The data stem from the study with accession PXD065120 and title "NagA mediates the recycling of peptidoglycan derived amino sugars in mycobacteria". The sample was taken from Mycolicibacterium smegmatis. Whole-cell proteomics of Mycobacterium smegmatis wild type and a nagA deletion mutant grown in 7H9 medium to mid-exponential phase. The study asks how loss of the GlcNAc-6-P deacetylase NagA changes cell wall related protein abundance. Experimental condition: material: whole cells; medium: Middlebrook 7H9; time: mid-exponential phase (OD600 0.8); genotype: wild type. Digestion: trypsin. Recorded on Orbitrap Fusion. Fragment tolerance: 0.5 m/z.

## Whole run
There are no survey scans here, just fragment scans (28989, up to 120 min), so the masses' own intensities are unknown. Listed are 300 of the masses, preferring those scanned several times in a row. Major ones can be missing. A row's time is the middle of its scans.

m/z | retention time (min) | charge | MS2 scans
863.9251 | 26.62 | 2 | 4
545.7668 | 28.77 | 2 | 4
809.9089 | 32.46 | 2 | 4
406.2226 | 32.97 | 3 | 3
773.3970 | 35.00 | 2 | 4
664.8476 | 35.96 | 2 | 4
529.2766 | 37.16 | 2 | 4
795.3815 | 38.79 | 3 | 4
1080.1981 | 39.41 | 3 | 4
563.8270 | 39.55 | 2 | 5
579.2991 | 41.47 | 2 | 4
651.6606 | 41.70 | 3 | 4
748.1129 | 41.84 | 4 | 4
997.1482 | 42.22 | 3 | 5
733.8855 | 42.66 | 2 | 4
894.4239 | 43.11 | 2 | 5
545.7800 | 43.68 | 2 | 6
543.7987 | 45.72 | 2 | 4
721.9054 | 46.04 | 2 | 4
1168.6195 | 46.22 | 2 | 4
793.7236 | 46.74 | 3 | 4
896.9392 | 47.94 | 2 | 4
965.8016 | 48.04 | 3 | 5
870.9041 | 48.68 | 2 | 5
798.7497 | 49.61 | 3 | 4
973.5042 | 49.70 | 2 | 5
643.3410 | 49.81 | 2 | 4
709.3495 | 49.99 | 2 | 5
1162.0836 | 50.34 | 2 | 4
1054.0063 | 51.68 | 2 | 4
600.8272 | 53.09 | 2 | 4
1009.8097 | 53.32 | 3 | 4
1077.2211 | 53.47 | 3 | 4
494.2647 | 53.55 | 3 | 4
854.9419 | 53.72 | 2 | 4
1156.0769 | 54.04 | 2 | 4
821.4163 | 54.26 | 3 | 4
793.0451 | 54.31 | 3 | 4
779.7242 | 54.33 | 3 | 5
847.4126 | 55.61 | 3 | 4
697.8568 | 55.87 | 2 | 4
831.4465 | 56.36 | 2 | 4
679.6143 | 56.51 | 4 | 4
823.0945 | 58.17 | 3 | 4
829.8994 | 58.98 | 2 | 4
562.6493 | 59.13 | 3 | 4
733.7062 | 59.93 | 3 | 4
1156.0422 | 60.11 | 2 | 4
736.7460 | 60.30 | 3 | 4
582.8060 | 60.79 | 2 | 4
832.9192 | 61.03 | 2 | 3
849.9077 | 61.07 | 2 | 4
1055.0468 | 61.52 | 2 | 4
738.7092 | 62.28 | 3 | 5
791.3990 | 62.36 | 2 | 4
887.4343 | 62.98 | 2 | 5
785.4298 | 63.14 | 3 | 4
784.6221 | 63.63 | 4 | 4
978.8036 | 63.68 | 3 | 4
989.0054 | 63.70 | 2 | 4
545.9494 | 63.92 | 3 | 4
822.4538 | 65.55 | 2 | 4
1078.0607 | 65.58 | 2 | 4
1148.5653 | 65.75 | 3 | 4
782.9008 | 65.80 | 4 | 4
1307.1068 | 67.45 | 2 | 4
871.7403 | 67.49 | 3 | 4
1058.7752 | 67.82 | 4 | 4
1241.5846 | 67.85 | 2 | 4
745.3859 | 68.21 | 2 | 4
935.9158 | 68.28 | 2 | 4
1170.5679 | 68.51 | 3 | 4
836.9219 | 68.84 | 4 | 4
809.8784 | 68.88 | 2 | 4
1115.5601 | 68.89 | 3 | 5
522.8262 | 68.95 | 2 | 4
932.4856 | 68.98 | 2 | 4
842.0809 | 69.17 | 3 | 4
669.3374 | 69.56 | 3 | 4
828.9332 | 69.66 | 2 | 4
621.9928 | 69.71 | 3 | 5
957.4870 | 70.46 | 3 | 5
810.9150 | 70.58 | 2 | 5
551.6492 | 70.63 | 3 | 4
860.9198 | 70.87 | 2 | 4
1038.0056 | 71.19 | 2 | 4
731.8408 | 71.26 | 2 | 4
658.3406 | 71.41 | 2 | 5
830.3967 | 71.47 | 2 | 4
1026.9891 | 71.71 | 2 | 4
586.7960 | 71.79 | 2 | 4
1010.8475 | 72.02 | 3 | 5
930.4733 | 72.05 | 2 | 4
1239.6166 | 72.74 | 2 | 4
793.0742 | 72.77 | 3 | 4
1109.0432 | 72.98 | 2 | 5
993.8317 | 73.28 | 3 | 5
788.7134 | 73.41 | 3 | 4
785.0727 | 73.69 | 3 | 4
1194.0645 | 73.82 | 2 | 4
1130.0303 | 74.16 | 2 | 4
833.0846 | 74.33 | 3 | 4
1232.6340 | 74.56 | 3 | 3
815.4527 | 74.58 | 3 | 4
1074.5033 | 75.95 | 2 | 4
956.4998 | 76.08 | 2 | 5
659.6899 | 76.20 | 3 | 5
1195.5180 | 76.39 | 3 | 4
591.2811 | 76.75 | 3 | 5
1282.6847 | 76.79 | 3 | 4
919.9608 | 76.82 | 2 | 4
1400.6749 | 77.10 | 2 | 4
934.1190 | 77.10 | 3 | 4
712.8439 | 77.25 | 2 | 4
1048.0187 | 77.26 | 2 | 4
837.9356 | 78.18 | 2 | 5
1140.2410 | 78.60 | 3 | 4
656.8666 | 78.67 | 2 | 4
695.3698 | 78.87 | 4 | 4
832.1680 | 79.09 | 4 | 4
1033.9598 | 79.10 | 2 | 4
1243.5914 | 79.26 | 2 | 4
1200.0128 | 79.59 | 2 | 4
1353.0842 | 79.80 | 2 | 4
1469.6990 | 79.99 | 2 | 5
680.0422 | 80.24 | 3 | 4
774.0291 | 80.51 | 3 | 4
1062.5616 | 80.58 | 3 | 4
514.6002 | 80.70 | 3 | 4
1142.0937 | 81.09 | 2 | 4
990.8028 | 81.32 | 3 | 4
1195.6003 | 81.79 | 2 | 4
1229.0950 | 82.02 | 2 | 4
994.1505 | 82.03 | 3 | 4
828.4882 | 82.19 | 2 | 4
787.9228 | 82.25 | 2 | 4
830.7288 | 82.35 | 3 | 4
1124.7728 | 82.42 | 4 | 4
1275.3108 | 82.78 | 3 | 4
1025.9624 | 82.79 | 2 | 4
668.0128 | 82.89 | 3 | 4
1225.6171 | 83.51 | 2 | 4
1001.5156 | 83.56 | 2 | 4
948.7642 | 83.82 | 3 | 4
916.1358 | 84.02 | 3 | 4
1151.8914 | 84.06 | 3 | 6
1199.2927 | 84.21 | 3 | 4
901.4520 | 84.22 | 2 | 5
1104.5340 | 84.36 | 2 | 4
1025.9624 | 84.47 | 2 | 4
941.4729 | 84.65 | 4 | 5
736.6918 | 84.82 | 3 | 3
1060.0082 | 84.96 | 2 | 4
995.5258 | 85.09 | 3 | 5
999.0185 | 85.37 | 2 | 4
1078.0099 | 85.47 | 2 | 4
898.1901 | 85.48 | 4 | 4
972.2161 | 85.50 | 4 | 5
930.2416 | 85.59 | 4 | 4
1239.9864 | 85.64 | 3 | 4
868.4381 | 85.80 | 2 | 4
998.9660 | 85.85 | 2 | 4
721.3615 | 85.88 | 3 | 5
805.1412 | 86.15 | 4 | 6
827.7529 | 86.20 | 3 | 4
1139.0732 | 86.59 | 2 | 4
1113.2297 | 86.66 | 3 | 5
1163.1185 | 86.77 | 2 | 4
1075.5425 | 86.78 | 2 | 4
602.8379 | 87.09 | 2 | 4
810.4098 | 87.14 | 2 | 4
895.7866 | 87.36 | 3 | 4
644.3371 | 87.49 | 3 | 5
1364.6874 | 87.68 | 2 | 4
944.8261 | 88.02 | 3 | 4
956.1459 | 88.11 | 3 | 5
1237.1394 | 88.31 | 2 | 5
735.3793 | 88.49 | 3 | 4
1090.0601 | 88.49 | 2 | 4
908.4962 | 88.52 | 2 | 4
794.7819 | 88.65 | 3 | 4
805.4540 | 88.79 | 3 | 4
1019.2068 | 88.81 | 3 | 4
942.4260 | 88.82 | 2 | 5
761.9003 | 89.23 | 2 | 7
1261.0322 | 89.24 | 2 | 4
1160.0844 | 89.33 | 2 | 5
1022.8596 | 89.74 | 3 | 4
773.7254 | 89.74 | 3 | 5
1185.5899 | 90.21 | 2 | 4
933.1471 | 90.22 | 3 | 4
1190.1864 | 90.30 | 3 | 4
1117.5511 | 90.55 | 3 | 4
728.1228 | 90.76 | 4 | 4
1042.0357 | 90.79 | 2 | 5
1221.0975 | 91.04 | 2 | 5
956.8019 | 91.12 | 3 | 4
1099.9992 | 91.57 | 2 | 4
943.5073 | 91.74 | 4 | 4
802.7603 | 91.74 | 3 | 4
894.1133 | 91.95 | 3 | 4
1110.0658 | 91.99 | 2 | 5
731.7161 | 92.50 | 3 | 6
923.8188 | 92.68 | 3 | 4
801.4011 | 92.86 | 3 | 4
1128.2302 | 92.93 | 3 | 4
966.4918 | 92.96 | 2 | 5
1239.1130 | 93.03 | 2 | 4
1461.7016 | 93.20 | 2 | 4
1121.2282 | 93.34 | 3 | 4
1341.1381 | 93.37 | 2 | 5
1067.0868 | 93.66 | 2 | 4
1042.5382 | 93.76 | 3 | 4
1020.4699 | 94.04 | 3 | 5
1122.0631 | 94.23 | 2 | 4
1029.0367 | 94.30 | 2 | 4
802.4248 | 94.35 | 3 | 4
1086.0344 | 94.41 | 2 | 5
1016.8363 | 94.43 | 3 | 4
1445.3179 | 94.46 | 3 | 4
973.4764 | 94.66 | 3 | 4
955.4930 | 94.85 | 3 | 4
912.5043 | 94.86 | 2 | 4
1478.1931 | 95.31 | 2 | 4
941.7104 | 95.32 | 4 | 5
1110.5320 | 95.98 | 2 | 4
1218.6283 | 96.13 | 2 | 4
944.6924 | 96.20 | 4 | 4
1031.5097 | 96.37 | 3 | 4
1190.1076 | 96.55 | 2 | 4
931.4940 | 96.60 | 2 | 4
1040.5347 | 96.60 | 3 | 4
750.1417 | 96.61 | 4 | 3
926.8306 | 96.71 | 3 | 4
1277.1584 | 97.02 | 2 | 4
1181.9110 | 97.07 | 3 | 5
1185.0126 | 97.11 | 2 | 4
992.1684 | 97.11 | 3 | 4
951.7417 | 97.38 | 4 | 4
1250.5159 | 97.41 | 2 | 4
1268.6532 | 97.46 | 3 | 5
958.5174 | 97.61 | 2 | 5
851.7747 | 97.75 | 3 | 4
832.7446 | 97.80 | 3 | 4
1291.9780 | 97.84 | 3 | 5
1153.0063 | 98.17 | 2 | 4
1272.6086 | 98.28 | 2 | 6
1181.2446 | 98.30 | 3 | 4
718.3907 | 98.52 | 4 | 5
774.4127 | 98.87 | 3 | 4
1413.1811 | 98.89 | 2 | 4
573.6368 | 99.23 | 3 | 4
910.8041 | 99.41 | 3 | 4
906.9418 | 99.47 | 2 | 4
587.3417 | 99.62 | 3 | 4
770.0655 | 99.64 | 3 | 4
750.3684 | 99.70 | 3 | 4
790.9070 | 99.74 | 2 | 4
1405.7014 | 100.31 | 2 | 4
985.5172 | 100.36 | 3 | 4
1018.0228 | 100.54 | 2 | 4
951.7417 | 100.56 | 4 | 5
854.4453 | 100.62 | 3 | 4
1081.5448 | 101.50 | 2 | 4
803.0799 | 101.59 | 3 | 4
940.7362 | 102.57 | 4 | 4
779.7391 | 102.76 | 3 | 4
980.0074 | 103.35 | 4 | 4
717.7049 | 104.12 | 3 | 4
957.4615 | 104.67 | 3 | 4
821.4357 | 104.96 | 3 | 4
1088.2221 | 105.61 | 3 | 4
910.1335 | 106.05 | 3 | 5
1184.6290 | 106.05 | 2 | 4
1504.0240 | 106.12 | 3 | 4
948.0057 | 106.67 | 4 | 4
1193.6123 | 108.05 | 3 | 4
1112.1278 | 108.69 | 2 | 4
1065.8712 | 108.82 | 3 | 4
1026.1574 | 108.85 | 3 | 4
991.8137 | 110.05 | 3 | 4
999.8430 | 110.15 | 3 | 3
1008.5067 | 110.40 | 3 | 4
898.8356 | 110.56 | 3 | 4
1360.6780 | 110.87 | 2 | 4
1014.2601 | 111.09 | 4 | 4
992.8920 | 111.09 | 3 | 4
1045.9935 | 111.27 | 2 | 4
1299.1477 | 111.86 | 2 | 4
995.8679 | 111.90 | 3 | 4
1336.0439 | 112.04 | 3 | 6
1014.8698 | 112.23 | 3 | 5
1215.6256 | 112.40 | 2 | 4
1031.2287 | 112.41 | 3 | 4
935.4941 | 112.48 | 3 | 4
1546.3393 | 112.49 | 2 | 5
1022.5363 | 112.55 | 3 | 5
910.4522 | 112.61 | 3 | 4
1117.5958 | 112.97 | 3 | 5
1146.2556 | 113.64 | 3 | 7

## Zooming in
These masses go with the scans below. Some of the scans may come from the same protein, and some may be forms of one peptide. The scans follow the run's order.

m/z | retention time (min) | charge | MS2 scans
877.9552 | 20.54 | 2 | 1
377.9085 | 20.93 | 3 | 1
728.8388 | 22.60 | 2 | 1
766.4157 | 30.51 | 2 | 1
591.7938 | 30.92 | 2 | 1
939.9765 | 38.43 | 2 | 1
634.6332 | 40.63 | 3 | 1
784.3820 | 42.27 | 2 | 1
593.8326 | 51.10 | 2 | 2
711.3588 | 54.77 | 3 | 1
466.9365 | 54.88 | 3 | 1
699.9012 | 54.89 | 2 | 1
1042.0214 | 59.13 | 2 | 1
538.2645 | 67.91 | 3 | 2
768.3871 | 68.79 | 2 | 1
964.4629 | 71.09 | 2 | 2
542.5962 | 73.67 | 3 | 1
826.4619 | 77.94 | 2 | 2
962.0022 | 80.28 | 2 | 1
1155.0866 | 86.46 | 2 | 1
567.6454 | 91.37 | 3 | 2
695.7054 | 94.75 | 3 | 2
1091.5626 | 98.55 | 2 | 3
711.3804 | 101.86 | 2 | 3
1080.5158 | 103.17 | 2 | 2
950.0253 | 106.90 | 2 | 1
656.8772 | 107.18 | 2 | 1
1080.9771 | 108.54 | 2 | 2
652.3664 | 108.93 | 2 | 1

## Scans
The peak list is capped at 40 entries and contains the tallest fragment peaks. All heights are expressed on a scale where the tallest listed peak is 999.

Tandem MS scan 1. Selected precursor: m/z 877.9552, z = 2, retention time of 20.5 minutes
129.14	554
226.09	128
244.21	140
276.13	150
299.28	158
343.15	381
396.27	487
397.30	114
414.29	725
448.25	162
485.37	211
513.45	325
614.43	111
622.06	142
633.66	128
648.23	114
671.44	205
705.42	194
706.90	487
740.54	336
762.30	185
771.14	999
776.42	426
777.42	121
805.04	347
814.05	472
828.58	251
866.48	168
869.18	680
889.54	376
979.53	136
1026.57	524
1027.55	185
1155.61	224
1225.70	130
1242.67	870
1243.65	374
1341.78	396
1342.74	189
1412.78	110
Suggested sequence: VDKAVSEHLATRGDEK (prob. 0.99)
From: 3-isopropylmalate dehydrogenase (leuB, I7G821)
What each peak is:
129.14  y1-H2O
276.13  y2
343.15  b3
396.27  b4-H2O
414.29  b4
448.25  y4
485.37  a5
513.45  b5
622.06  y11 2+
671.44  y12 2+
705.42  y6
706.90  y13 2+
740.54  b14 2+
771.14  y14 2+
776.42  y7
777.42  y7 M+1
805.04  b15 2+
828.58  y15 2+
866.48  b8
869.18  prec-H2O 2+
889.54  y8
979.53  b9
1026.57  y9
1027.55  y9 M+1
1155.61  y10
1225.70  y11-NH3
1242.67  y11
1243.65  y11 M+1
1341.78  y12
1342.74  y12 M+1
1412.78  y13

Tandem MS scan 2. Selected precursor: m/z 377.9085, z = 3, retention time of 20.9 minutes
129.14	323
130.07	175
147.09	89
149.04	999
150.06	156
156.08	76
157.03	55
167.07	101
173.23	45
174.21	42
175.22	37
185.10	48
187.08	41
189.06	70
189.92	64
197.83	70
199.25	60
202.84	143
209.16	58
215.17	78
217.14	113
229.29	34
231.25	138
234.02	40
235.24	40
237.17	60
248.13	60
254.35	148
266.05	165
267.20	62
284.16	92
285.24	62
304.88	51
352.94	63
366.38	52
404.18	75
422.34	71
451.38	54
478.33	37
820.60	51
Suggested sequence: RKHLTLVHK (prob. 0.98)
From: 3-isopropylmalate dehydrogenase (leuB, I7G821)
What each peak is:
129.14  a1 or y1-H2O
147.09  y1
202.84  b3-H2O 2+
266.05  y2-H2O
284.16  y2
404.18  b3-H2O
422.34  b3

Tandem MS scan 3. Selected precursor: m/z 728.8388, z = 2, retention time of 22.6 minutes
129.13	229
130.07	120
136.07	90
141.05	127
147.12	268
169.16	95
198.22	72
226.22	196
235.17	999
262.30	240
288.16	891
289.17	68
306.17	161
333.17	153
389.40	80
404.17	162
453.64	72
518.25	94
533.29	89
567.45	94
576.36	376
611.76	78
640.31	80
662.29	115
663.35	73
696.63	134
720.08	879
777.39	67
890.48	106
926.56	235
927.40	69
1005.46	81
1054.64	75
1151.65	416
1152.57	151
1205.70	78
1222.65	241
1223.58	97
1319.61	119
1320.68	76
Suggested sequence: HPAPQTYEEAADK (prob. 0.99)
From: Trehalase (MSMEG_4535, A0R0W9)
What each peak is:
129.13  y1-H2O
136.07  Imm-Y
147.12  y1
235.17  b2
262.30  y2
288.16  b3-H2O
306.17  b3
333.17  y3
404.17  y4
533.29  y5
567.45  y10-H2O 2+
576.36  y10 2+
611.76  y11 2+
662.29  y6
720.08  prec-H2O 2+
777.39  b7-H2O
926.56  y8
927.40  y8 M+1
1054.64  y9
1151.65  y10
1152.57  y10 M+1
1222.65  y11
1223.58  y11 M+1
1319.61  y12
1320.68  y12 M+1

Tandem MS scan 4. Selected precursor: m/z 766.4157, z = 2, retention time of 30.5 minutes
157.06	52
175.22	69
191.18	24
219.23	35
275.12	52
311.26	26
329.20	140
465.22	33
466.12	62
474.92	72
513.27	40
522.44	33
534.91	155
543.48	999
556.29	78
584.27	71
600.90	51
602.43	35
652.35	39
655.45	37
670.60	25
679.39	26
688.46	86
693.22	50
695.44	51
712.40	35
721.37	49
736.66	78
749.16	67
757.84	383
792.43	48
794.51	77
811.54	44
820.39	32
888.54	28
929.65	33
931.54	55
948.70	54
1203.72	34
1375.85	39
Suggested sequence: FALDHHVNLRPGR (prob. 0.99)
From: 3-isopropylmalate dehydrogenase (leuB, I7G821)
What each peak is:
157.06  y1-H2O
175.22  y1
191.18  a2
219.23  b2
311.26  y3-H2O
329.20  y3
474.92  y8 2+
543.48  y9 2+
556.29  a5
584.27  b5
600.90  y10 2+
679.39  b12 2+
695.44  y6-NH3
712.40  y6
721.37  b6
757.84  prec-H2O 2+
792.43  a7
794.51  y7-NH3
811.54  y7
820.39  b7
931.54  y8-NH3
948.70  y8
1203.72  b10

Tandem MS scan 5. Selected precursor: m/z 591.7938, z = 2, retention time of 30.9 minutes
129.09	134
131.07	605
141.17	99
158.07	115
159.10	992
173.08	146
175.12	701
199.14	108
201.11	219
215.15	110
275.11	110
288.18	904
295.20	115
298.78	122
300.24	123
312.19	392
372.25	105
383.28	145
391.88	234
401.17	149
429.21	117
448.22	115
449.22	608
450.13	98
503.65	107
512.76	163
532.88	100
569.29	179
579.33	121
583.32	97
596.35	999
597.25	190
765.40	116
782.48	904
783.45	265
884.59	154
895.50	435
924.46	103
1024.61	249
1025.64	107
Suggested sequence: SAELWFHHR (prob. 0.99)
From: DUF985 domain-containing protein (MSMEI_5464, I7GFJ5)
What each peak is:
131.07  a2
141.17  b2-H2O
158.07  y1-NH3
175.12  y1
288.18  b3
295.20  y2-NH3
298.78  y4 2+
312.19  y2
383.28  b4-H2O
391.88  y5 2+
401.17  b4
448.22  y6 2+
449.22  y3
450.13  y3 M+1
512.76  y7 2+
569.29  b5-H2O
579.33  y4-NH3
596.35  y4
597.25  y4 M+1
765.40  y5-NH3
782.48  y5
783.45  y5 M+1
895.50  y6
1024.61  y7
1025.64  y7 M+1

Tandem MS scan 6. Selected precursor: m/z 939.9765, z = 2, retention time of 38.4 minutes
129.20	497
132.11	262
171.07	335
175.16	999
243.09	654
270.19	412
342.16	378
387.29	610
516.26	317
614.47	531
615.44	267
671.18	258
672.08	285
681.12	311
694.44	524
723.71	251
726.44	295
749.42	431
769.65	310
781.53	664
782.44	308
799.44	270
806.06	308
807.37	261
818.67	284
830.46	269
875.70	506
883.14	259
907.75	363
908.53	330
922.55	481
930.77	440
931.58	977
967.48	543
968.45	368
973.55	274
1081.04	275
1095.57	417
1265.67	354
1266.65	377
Suggested sequence: NQVEEAIKHWKEPDR (prob. 0.99)
From: Trehalase (MSMEG_4535, A0R0W9)
What each peak is:
175.16  y1
243.09  b2
342.16  b3
387.29  y3
516.26  y4
671.18  b6
769.65  y12 2+
830.46  y6
883.14  y14 2+
930.77  prec-H2O 2+
967.48  y7
968.45  y7 M+1
1095.57  y8

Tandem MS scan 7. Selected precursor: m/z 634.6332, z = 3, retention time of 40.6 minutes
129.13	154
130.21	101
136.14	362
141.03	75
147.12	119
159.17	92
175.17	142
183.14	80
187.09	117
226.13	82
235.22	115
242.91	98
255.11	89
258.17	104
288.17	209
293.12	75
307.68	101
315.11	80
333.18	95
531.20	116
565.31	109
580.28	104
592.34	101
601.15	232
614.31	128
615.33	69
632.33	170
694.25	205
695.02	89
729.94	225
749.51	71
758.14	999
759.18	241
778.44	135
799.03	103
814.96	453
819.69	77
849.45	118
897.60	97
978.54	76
Compared with scan 3, the neutral mass is about 445.21 Da heavier. Shared peaks include scan 3's b2 and y1. Shifted by that mass, divided by the ion's charge: scan 3's y3 to 778.44 (y6 here), y4 to 849.45 (y7 here), y5 to 978.54 (y8 here), y10 2+ to 799.03 (y13 2+ here).
Suggested sequence: HPAPQTYEEAADKMWK (prob. 0.99)
From: Trehalase (MSMEG_4535, A0R0W9)
What each peak is:
129.13  y1-H2O
136.14  Imm-Y
147.12  y1
159.17  Imm-W
235.22  b2
288.17  b3-H2O
315.11  y2-H2O
333.18  y2
531.20  b5
592.34  y4
614.31  b6-H2O
632.33  b6
778.44  y6
799.03  y13 2+
849.45  y7
978.54  y8

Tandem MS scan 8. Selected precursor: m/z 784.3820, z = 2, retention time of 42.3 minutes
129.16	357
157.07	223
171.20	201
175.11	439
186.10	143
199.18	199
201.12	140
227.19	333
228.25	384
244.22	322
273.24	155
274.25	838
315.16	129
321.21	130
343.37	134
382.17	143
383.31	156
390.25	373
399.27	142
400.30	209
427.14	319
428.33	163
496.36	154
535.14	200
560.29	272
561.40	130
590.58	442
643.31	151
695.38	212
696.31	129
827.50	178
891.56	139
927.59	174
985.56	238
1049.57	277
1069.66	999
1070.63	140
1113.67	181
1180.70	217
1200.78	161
Suggested sequence: GVM[Oxidation]SGAGTALM[Oxidation]GIGSAR (prob. 0.90)
From: Cell division protein FtsZ (ftsZ, I7GBM4)
What each peak is:
129.16  a2
157.07  b2
175.11  y1
228.25  y2-H2O
315.16  y3-H2O
390.25  y4
560.29  y6
561.40  y6 M+1
891.56  y9
1049.57  y11

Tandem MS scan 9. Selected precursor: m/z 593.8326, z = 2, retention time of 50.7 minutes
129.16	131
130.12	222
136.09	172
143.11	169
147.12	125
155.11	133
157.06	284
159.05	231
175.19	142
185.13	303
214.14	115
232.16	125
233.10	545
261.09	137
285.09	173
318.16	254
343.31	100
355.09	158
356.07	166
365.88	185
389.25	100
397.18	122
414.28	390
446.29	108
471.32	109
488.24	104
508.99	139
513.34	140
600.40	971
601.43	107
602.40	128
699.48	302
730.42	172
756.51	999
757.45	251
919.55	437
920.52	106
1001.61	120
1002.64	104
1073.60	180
Suggested sequence: LGPYGVSVPAAR (prob. 0.99)
From: Trehalase (MSMEG_4535, A0R0W9)
What each peak is:
136.09  Imm-Y
143.11  a2
157.06  y1-H2O
175.19  y1
397.18  y4-NH3
414.28  y4
488.24  b5
508.99  y10 2+
513.34  y5
600.40  y6
601.43  y6 M+1
699.48  y7
756.51  y8
757.45  y8 M+1
919.55  y9
920.52  y9 M+1
1073.60  y11

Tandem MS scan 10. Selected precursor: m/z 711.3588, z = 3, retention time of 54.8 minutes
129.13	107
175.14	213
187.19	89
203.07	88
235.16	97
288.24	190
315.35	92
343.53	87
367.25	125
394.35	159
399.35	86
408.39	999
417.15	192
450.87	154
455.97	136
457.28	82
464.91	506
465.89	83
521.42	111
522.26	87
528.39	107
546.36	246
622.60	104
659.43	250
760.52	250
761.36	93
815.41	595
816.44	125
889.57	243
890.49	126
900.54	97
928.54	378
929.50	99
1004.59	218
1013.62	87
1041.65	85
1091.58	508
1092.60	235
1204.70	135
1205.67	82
Suggested sequence: RYHATGELLSDETIEELR (prob. 0.99)
From: 3-isopropylmalate dehydrogenase (leuB, I7G821)
What each peak is:
129.13  a1
175.14  y1
288.24  y2
315.35  b5 2+
399.35  y3-H2O
408.39  b7 2+
457.28  b3
464.91  b8 2+
521.42  b9 2+
528.39  b4 or y4-H2O
546.36  y4
622.60  b11 2+
659.43  y5
760.52  y6
761.36  y6 M+1
815.41  b7
816.44  b7 M+1
889.57  y7
890.49  y7 M+1
900.54  a8
928.54  b8
929.50  b8 M+1
1004.59  y8
1041.65  b9
1091.58  y9
1092.60  y9 M+1
1204.70  y10
1205.67  y10 M+1

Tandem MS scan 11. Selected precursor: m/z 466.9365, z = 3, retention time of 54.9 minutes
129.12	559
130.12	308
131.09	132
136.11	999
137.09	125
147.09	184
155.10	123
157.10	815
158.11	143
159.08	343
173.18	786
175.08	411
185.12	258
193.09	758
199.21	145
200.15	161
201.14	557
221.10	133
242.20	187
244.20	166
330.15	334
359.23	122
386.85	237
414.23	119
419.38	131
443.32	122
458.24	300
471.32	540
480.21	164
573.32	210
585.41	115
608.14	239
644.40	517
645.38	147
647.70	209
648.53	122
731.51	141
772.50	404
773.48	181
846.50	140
Suggested sequence: AIAEEIKADVLAR (prob. 0.99)
From: Trehalase (MSMEG_4535, A0R0W9)
What each peak is:
157.10  a2 or y1-H2O
175.08  y1
185.12  b2
359.23  y3
386.85  y7 2+
414.23  b8 2+
443.32  y8 2+ or y12 3+
458.24  y4
471.32  b9 2+
573.32  y5
608.14  y11 2+
644.40  y6
645.38  y6 M+1
772.50  y7
773.48  y7 M+1

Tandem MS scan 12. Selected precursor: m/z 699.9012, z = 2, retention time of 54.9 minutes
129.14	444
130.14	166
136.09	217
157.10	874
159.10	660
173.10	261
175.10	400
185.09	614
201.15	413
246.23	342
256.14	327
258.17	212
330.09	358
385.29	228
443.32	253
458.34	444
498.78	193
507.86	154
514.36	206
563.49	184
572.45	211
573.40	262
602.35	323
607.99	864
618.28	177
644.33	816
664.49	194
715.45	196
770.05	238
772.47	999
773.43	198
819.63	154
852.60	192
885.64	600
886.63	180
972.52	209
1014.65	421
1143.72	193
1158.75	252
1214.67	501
The same neutral mass as scan 11, at another charge and at about the same time. Shared peaks include that scan's b2, y1, y4, y5, y6, y7 and y11 2+.
Suggested sequence: AIAEEIKADVLAR (prob. 0.99)
From: Trehalase (MSMEG_4535, A0R0W9)
What each peak is:
157.10  a2 or y1-H2O
175.10  y1
185.09  b2
246.23  y2
256.14  b3
385.29  b4
443.32  y8 2+
458.34  y4
498.78  y9-H2O 2+
507.86  y9 2+
514.36  b5
563.49  y10-H2O 2+
572.45  y10 2+
573.40  y5
607.99  y11 2+
644.33  y6
664.49  y12 2+
772.47  y7
773.43  y7 M+1
885.64  y8
886.63  y8 M+1
1014.65  y9
1143.72  y10
1214.67  y11

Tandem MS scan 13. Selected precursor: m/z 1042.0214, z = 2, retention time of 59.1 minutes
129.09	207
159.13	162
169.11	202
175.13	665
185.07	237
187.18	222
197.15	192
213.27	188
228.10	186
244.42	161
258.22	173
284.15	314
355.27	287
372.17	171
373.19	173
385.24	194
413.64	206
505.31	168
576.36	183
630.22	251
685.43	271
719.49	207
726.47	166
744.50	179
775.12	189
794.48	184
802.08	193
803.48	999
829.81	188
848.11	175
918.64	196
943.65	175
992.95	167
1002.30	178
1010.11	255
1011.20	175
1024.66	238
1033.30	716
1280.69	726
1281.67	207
Suggested sequence: LVAAAAGYREYDQVWQSR (prob. 0.99)
From: Coproporphyrin III ferrochelatase (cpfC, A0QX29)
What each peak is:
159.13  Imm-W
175.13  y1
213.27  b2
284.15  b3
355.27  b4
372.17  y3-H2O
373.19  y3-NH3
576.36  y4
803.48  y6
918.64  y7
1033.30  prec-H2O 2+
1280.69  b12
1281.67  b12 M+1

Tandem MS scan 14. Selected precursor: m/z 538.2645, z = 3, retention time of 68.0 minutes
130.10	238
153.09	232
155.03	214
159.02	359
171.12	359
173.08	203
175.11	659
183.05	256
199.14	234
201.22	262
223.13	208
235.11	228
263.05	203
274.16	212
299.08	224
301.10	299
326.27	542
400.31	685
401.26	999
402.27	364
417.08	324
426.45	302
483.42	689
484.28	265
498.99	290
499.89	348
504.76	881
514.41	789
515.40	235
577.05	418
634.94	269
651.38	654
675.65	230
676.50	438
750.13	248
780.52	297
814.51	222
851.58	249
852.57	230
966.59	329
Suggested sequence: TPM[Oxidation]DWDAEHILLR (prob. 0.99)
From: Trehalase (MSMEG_4535, A0R0W9)
What each peak is:
159.02  Imm-W
171.12  a2
175.11  y1
199.14  b2
201.22  y3 2+
326.27  y5 2+
401.26  y3
402.27  y3 M+1
417.08  b7 2+
426.45  y7 2+
504.76  y12 3+
514.41  y4
515.40  y4 M+1
577.05  y9 2+
651.38  y5
780.52  y6
851.58  y7
966.59  y8

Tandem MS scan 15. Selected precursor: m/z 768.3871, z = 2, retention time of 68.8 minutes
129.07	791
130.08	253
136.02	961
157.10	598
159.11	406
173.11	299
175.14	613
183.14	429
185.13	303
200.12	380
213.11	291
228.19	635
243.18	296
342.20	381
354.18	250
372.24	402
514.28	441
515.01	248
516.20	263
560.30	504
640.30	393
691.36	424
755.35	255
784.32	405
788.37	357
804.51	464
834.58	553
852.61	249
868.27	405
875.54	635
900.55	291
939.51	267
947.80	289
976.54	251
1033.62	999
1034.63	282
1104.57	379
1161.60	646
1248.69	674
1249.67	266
Suggested sequence: GVMSGAGTALMGIGSAR (prob. 0.99)
From: Cell division protein FtsZ (ftsZ, I7GBM4)
What each peak is:
129.07  a2
157.10  b2
175.14  y1
228.19  y2-H2O
372.24  y4-H2O
560.30  b7 or y6
691.36  y7
804.51  y8
875.54  y9
976.54  y10 or b11
1033.62  y11
1034.63  y11 M+1
1104.57  y12
1161.60  y13
1248.69  y14
1249.67  y14 M+1

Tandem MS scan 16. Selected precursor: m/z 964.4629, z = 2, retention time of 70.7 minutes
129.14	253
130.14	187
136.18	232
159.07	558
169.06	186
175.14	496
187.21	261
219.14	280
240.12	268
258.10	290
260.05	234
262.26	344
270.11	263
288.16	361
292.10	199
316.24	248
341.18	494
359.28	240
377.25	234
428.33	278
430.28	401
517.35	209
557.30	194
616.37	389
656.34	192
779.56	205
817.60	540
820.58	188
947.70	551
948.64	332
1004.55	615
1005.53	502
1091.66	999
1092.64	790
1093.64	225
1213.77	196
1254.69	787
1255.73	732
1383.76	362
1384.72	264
Suggested sequence: VSATWEYSGPAYGEAIAR (prob. 0.99)
From: Trehalase (MSMEG_4535, A0R0W9)
What each peak is:
136.18  Imm-Y
169.06  b2-H2O
175.14  y1
187.21  b2
240.12  b3-H2O
258.10  b3
341.18  b4-H2O or y3-H2O
359.28  b4 or y3
430.28  y4
517.35  a5
616.37  y6
656.34  b6-H2O
779.56  y7
947.70  y9
948.64  y9 M+1
1004.55  y10
1005.53  y10 M+1
1091.66  y11
1092.64  y11 M+1
1254.69  y12
1255.73  y12 M+1
1383.76  y13
1384.72  y13 M+1

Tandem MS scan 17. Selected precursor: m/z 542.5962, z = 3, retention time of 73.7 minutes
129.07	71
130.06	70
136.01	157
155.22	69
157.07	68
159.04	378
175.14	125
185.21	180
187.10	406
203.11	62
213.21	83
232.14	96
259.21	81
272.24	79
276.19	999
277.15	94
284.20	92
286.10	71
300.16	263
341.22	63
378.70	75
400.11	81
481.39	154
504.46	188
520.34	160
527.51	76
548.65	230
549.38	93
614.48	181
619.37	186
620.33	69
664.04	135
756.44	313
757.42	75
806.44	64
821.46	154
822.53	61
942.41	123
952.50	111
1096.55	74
Suggested sequence: DALVMGPWHDIDTR (prob. 0.99)
From: Trehalase (MSMEG_4535, A0R0W9)
What each peak is:
157.07  y1-H2O
159.04  Imm-W
175.14  y1
187.10  b2
259.21  y2-NH3
272.24  a3
276.19  y2
300.16  b3
378.70  y6 2+
504.46  b9 2+ or y13 3+
520.34  y8 2+
548.65  y9 2+
614.48  y10 2+
619.37  y5
620.33  y5 M+1
664.04  y11 2+
756.44  y6
757.42  y6 M+1
942.41  y7
1096.55  y9

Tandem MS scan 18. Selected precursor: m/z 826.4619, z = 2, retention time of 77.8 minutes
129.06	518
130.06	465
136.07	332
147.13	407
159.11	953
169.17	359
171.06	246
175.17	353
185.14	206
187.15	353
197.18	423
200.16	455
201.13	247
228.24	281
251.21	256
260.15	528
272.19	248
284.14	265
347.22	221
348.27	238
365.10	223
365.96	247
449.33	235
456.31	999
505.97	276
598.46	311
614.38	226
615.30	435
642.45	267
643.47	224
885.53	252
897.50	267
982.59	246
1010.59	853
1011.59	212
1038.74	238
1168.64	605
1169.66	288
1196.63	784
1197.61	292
Suggested sequence: SREQIPDALWPVLK (prob. 0.90)
From: Trehalase (MSMEG_4535, A0R0W9)
What each peak is:
129.06  y1-H2O
147.13  y1
159.11  Imm-W
260.15  y2
449.33  b8 2+
456.31  y4
505.97  b9 2+
614.38  b5
642.45  y5
897.50  b8
982.59  a9
1010.59  b9
1011.59  b9 M+1
1038.74  y9
1196.63  b10
1197.61  b10 M+1

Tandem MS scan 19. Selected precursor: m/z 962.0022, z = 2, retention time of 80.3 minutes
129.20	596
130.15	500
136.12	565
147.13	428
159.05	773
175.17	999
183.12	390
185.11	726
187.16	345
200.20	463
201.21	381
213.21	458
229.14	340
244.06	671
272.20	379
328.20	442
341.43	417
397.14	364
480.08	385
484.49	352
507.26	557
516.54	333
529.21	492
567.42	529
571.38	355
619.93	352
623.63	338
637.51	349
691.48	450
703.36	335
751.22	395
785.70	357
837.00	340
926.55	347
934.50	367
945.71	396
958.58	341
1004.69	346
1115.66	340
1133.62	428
Suggested sequence: TRLTEGDNVFVALSWSK (prob. 0.90)
From: Trehalase (MSMEG_4535, A0R0W9)
What each peak is:
129.20  y1-H2O
147.13  y1
159.05  Imm-W
507.26  y4
691.48  y6
1133.62  b10

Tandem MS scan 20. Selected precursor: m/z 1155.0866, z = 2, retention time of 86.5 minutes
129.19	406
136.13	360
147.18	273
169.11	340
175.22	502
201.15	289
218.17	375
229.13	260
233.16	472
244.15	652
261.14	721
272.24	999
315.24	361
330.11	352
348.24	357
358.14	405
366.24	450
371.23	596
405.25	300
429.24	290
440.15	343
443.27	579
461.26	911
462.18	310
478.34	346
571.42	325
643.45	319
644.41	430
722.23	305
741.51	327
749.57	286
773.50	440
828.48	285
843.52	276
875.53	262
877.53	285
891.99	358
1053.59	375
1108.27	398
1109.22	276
Suggested sequence: YLQESGVIGGAAGELDTGLYAPK (prob. 0.90)
From: Adenylate kinase (MSMEG_3942, A0QZ93)
What each peak is:
129.19  y1-H2O
147.18  y1
244.15  y2
315.24  y3
405.25  b3
478.34  y4
749.57  y7

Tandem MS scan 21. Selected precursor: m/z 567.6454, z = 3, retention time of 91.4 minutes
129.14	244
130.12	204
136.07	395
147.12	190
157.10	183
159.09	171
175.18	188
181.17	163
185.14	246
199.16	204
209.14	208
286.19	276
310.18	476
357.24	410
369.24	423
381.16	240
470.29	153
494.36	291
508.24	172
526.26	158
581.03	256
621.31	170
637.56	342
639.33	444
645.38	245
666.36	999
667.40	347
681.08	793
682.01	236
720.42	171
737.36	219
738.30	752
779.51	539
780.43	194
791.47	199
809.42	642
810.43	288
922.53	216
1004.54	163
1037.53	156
Suggested sequence: ETHTGLVALIGDLAYK (prob. 0.99)
From: Adenylate kinase (MSMEG_3942, A0QZ93)
What each peak is:
129.14  y1-H2O
136.07  Imm-Y
147.12  y1
310.18  y2
381.16  y3
494.36  y4
508.24  b5-H2O
526.26  b5
621.31  b6-H2O
639.33  b6
666.36  y6
720.42  b7-H2O
738.30  b7
779.51  y7
780.43  y7 M+1
791.47  b8-H2O
809.42  b8
810.43  b8 M+1
922.53  b9

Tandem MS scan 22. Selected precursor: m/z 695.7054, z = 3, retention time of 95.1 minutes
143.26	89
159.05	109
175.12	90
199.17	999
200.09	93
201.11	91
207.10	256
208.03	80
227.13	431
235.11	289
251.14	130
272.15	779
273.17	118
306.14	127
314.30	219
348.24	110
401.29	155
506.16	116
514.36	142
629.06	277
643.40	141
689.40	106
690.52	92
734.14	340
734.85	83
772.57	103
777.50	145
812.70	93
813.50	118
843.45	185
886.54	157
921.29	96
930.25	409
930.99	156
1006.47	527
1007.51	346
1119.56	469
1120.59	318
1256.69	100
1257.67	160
Suggested sequence: LLSFASPLHLYAEEIEPR (prob. 0.99)
From: Trehalase (MSMEG_4535, A0R0W9)
What each peak is:
175.12  y1
199.17  a2
227.13  b2
272.15  y2
314.30  b3
401.29  y3
514.36  y4
629.06  y10 2+
643.40  y5
734.14  y12 2+
772.57  y6
777.50  y13 2+ or b14-H2O 2+
843.45  y7
886.54  y15 2+
930.25  y16 2+
1006.47  y8
1007.51  y8 M+1
1119.56  y9
1120.59  y9 M+1
1256.69  y10

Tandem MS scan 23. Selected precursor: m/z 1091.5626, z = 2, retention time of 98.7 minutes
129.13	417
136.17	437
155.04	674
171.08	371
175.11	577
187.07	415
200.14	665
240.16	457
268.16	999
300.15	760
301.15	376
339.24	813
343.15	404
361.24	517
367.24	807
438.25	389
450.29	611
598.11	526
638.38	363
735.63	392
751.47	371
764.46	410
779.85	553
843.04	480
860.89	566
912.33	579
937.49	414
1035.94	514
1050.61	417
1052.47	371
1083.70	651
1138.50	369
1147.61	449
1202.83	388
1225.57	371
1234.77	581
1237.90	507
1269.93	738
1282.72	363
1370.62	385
Suggested sequence: IGEYYHDVLTQLGFNATLK (prob. 0.60)
From: Extracellular solute-binding protein, family protein 5, putative (MSMEG_0643, A0QQ65), if the peptide is right
What each peak is:
129.13  y1-H2O
136.17  Imm-Y
171.08  b2
300.15  b3
361.24  y3

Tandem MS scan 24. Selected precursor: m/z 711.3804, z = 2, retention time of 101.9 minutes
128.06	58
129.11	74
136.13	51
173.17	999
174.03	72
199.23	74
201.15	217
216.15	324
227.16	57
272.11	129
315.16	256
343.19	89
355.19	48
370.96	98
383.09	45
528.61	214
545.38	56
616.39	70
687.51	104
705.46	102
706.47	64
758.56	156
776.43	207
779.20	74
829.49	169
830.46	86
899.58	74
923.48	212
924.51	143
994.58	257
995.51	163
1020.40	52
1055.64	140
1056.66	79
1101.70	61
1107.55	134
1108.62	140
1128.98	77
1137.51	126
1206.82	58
Suggested sequence: TNVLAFAGSLWSR (prob. 0.99)
From: 3-isopropylmalate dehydrogenase (leuB, I7G821)
What each peak is:
199.23  b2-NH3
216.15  b2
315.16  b3
545.38  y10-H2O 2+
705.46  y6
776.43  y7
923.48  y8
924.51  y8 M+1
994.58  y9
995.51  y9 M+1
1107.55  y10
1206.82  y11

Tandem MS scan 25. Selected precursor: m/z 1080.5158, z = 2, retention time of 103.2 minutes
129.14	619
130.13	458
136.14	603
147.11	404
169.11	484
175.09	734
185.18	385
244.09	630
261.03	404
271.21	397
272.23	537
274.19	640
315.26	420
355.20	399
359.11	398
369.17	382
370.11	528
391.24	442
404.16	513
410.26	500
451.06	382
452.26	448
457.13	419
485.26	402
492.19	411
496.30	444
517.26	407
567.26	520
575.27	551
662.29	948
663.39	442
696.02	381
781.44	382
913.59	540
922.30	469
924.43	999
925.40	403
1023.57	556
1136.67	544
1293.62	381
Suggested sequence: ADSGGSVFFGVIVGANDYAEGK (prob. 0.90)
From: Extracellular solute-binding protein, family protein 5, putative (MSMEG_0643, A0QQ65)
What each peak is:
129.14  y1-H2O
136.14  Imm-Y
147.11  y1
169.11  b2-H2O
274.19  b3
370.11  b5-H2O
404.16  y4
457.13  b6-H2O
567.26  y5
924.43  y9
1023.57  y10
1136.67  y11
1293.62  b14

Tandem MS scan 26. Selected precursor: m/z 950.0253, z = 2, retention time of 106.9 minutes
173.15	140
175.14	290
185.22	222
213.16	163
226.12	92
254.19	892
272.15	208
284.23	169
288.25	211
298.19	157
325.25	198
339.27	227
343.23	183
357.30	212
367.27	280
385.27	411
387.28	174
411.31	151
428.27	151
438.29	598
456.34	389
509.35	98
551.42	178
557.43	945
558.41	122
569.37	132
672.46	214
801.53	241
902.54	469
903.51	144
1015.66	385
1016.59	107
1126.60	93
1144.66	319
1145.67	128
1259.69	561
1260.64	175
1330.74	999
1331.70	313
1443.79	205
Suggested sequence: ATVLAIADELTEDGLVLR (prob. 0.99)
From: Trehalase (MSMEG_4535, A0R0W9)
What each peak is:
173.15  b2
175.14  y1
254.19  b3-H2O
272.15  b3
288.25  y2
357.30  a4
367.27  b4-H2O
385.27  b4
387.28  y3
428.27  a5
438.29  b5-H2O
456.34  b5
551.42  b6-H2O
557.43  y5
558.41  y5 M+1
569.37  b6
672.46  y6
801.53  y7
902.54  y8
903.51  y8 M+1
1015.66  y9
1016.59  y9 M+1
1126.60  y10-H2O
1144.66  y10
1145.67  y10 M+1
1259.69  y11
1260.64  y11 M+1
1330.74  y12
1331.70  y12 M+1
1443.79  y13

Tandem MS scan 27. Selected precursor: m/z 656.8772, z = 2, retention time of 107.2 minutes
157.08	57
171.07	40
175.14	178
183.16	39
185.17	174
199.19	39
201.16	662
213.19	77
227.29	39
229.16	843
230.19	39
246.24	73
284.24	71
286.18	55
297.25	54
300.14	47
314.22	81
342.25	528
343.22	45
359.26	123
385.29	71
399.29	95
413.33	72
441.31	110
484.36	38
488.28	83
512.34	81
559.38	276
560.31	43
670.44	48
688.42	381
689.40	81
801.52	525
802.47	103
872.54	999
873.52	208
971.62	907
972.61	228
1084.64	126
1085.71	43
Suggested sequence: DLIVAIEAELAR (prob. 0.99)
From: Coproporphyrin III ferrochelatase (cpfC, A0QX29)
What each peak is:
157.08  y1-H2O
175.14  y1
201.16  a2
229.16  b2
246.24  y2
314.22  a3
342.25  b3
359.26  y3
413.33  a4
441.31  b4
484.36  a5
488.28  y4
512.34  b5
559.38  y5
560.31  y5 M+1
670.44  y6-H2O
688.42  y6
689.40  y6 M+1
801.52  y7
802.47  y7 M+1
872.54  y8
873.52  y8 M+1
971.62  y9
972.61  y9 M+1
1084.64  y10
1085.71  y10 M+1

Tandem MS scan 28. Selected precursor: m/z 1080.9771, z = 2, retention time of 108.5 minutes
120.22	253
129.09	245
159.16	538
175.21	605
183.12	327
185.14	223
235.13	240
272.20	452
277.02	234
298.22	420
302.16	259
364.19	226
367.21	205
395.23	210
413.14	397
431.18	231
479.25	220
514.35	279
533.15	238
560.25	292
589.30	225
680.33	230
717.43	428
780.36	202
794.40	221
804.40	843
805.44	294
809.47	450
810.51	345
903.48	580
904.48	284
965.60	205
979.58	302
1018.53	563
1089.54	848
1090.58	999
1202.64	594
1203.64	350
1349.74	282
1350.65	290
Suggested sequence: EADDFFSFIADVSGANNGER (prob. 0.99)
From: Trehalase (MSMEG_4535, A0R0W9)
What each peak is:
120.22  Imm-F
175.21  y1
183.12  b2-H2O
298.22  b3-H2O
413.14  b4-H2O
431.18  b4
560.25  b5-H2O
589.30  y5
717.43  y7
794.40  b7-H2O
804.40  y8
805.44  y8 M+1
903.48  y9
904.48  y9 M+1
1018.53  y10
1089.54  y11
1202.64  y12
1203.64  y12 M+1
1349.74  y13
1350.65  y13 M+1

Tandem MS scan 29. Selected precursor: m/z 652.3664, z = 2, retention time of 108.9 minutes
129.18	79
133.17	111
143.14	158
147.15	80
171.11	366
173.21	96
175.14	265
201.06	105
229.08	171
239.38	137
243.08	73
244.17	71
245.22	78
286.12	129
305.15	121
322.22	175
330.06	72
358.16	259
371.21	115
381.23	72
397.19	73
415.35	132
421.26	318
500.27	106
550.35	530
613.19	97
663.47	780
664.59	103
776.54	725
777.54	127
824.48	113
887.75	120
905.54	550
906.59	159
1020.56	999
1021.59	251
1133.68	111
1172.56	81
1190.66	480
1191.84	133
Suggested sequence: LGLDELLEVFR (prob. 0.99)
From: Transcriptional regulator, GntR family protein (MSMEG_2453, A0QV55)
What each peak is:
143.14  a2
171.11  b2
175.14  y1
305.15  y2-NH3
322.22  y2
371.21  a4
381.23  b4-H2O
421.26  y3
500.27  a5
550.35  y4
663.47  y5
664.59  y5 M+1
776.54  y6
777.54  y6 M+1
905.54  y7
906.59  y7 M+1
1020.56  y8
1021.59  y8 M+1
1133.68  y9
1172.56  y10-H2O
1190.66  y10
1191.84  y10 M+1

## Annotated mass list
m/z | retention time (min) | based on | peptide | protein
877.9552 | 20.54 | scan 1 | VDKAVSEHLATRGDEK | leuB
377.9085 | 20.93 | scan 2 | RKHLTLVHK | leuB
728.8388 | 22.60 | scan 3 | HPAPQTYEEAADK | MSMEG_4535
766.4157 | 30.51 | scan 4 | FALDHHVNLRPGR | leuB
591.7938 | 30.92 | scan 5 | SAELWFHHR | DUF985 domain-containing protein (I7GFJ5)
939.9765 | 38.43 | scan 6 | NQVEEAIKHWKEPDR | MSMEG_4535
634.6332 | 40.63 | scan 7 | HPAPQTYEEAADKMWK | MSMEG_4535
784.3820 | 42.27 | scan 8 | GVM[Oxidation]SGAGTALM[Oxidation]GIGSAR | ftsZ
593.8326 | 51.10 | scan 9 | LGPYGVSVPAAR | MSMEG_4535
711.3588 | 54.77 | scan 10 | RYHATGELLSDETIEELR | leuB
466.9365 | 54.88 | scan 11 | AIAEEIKADVLAR | MSMEG_4535
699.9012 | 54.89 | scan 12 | AIAEEIKADVLAR | MSMEG_4535
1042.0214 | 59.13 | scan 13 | LVAAAAGYREYDQVWQSR | cpfC
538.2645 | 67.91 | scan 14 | TPM[Oxidation]DWDAEHILLR | MSMEG_4535
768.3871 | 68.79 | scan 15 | GVMSGAGTALMGIGSAR | ftsZ
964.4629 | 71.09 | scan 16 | VSATWEYSGPAYGEAIAR | MSMEG_4535
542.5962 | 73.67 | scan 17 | DALVMGPWHDIDTR | MSMEG_4535
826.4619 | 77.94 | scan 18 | SREQIPDALWPVLK | MSMEG_4535
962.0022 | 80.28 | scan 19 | TRLTEGDNVFVALSWSK | MSMEG_4535
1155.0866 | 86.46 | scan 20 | YLQESGVIGGAAGELDTGLYAPK | Adenylate kinase (A0QZ93)
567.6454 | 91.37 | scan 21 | ETHTGLVALIGDLAYK | Adenylate kinase (A0QZ93)
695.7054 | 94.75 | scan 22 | LLSFASPLHLYAEEIEPR | MSMEG_4535
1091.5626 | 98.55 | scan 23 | IGEYYHDVLTQLGFNATLK (uncertain) | Extracellular solute-binding protein, family protein 5, putative (A0QQ65), if the peptide is right
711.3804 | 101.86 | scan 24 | TNVLAFAGSLWSR | leuB
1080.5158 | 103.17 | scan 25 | ADSGGSVFFGVIVGANDYAEGK | Extracellular solute-binding protein, family protein 5, putative (A0QQ65)
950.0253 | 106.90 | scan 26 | ATVLAIADELTEDGLVLR | MSMEG_4535
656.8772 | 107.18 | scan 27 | DLIVAIEAELAR | cpfC
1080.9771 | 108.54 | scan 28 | EADDFFSFIADVSGANNGER | MSMEG_4535
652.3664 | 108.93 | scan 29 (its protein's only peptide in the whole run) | LGLDELLEVFR | Transcriptional regulator, GntR family protein (A0QV55) (rests on one peptide)

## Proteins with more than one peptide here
- Scans 1, 2, 4, 10 and 24: 5 peptides of 3-isopropylmalate dehydrogenase (leuB, I7G821). These scans cover residues 45-62, 92-104, 174-195 and 311-326 of its 340 residues.
- Scans 3, 6, 7, 9, 11, 12, 14, 16, 17, 18, 19, 22, 26 and 28: 13 peptides of Trehalase (MSMEG_4535, A0R0W9). These scans cover residues 90-101, 125-138, 145-157, 181-198, 228-260, 344-363, 423-451, 495-507, 546-563 and 607-624 of its 668 residues.
- Scans 13 and 27: 2 peptides of Coproporphyrin III ferrochelatase (cpfC, A0QX29). These scans cover residues 60-71 and 206-223 of its 340 residues.
- Scans 20 and 21: 2 peptides of Adenylate kinase (MSMEG_3942, A0QZ93). These scans cover residues 27-42 and 359-381 of its 498 residues.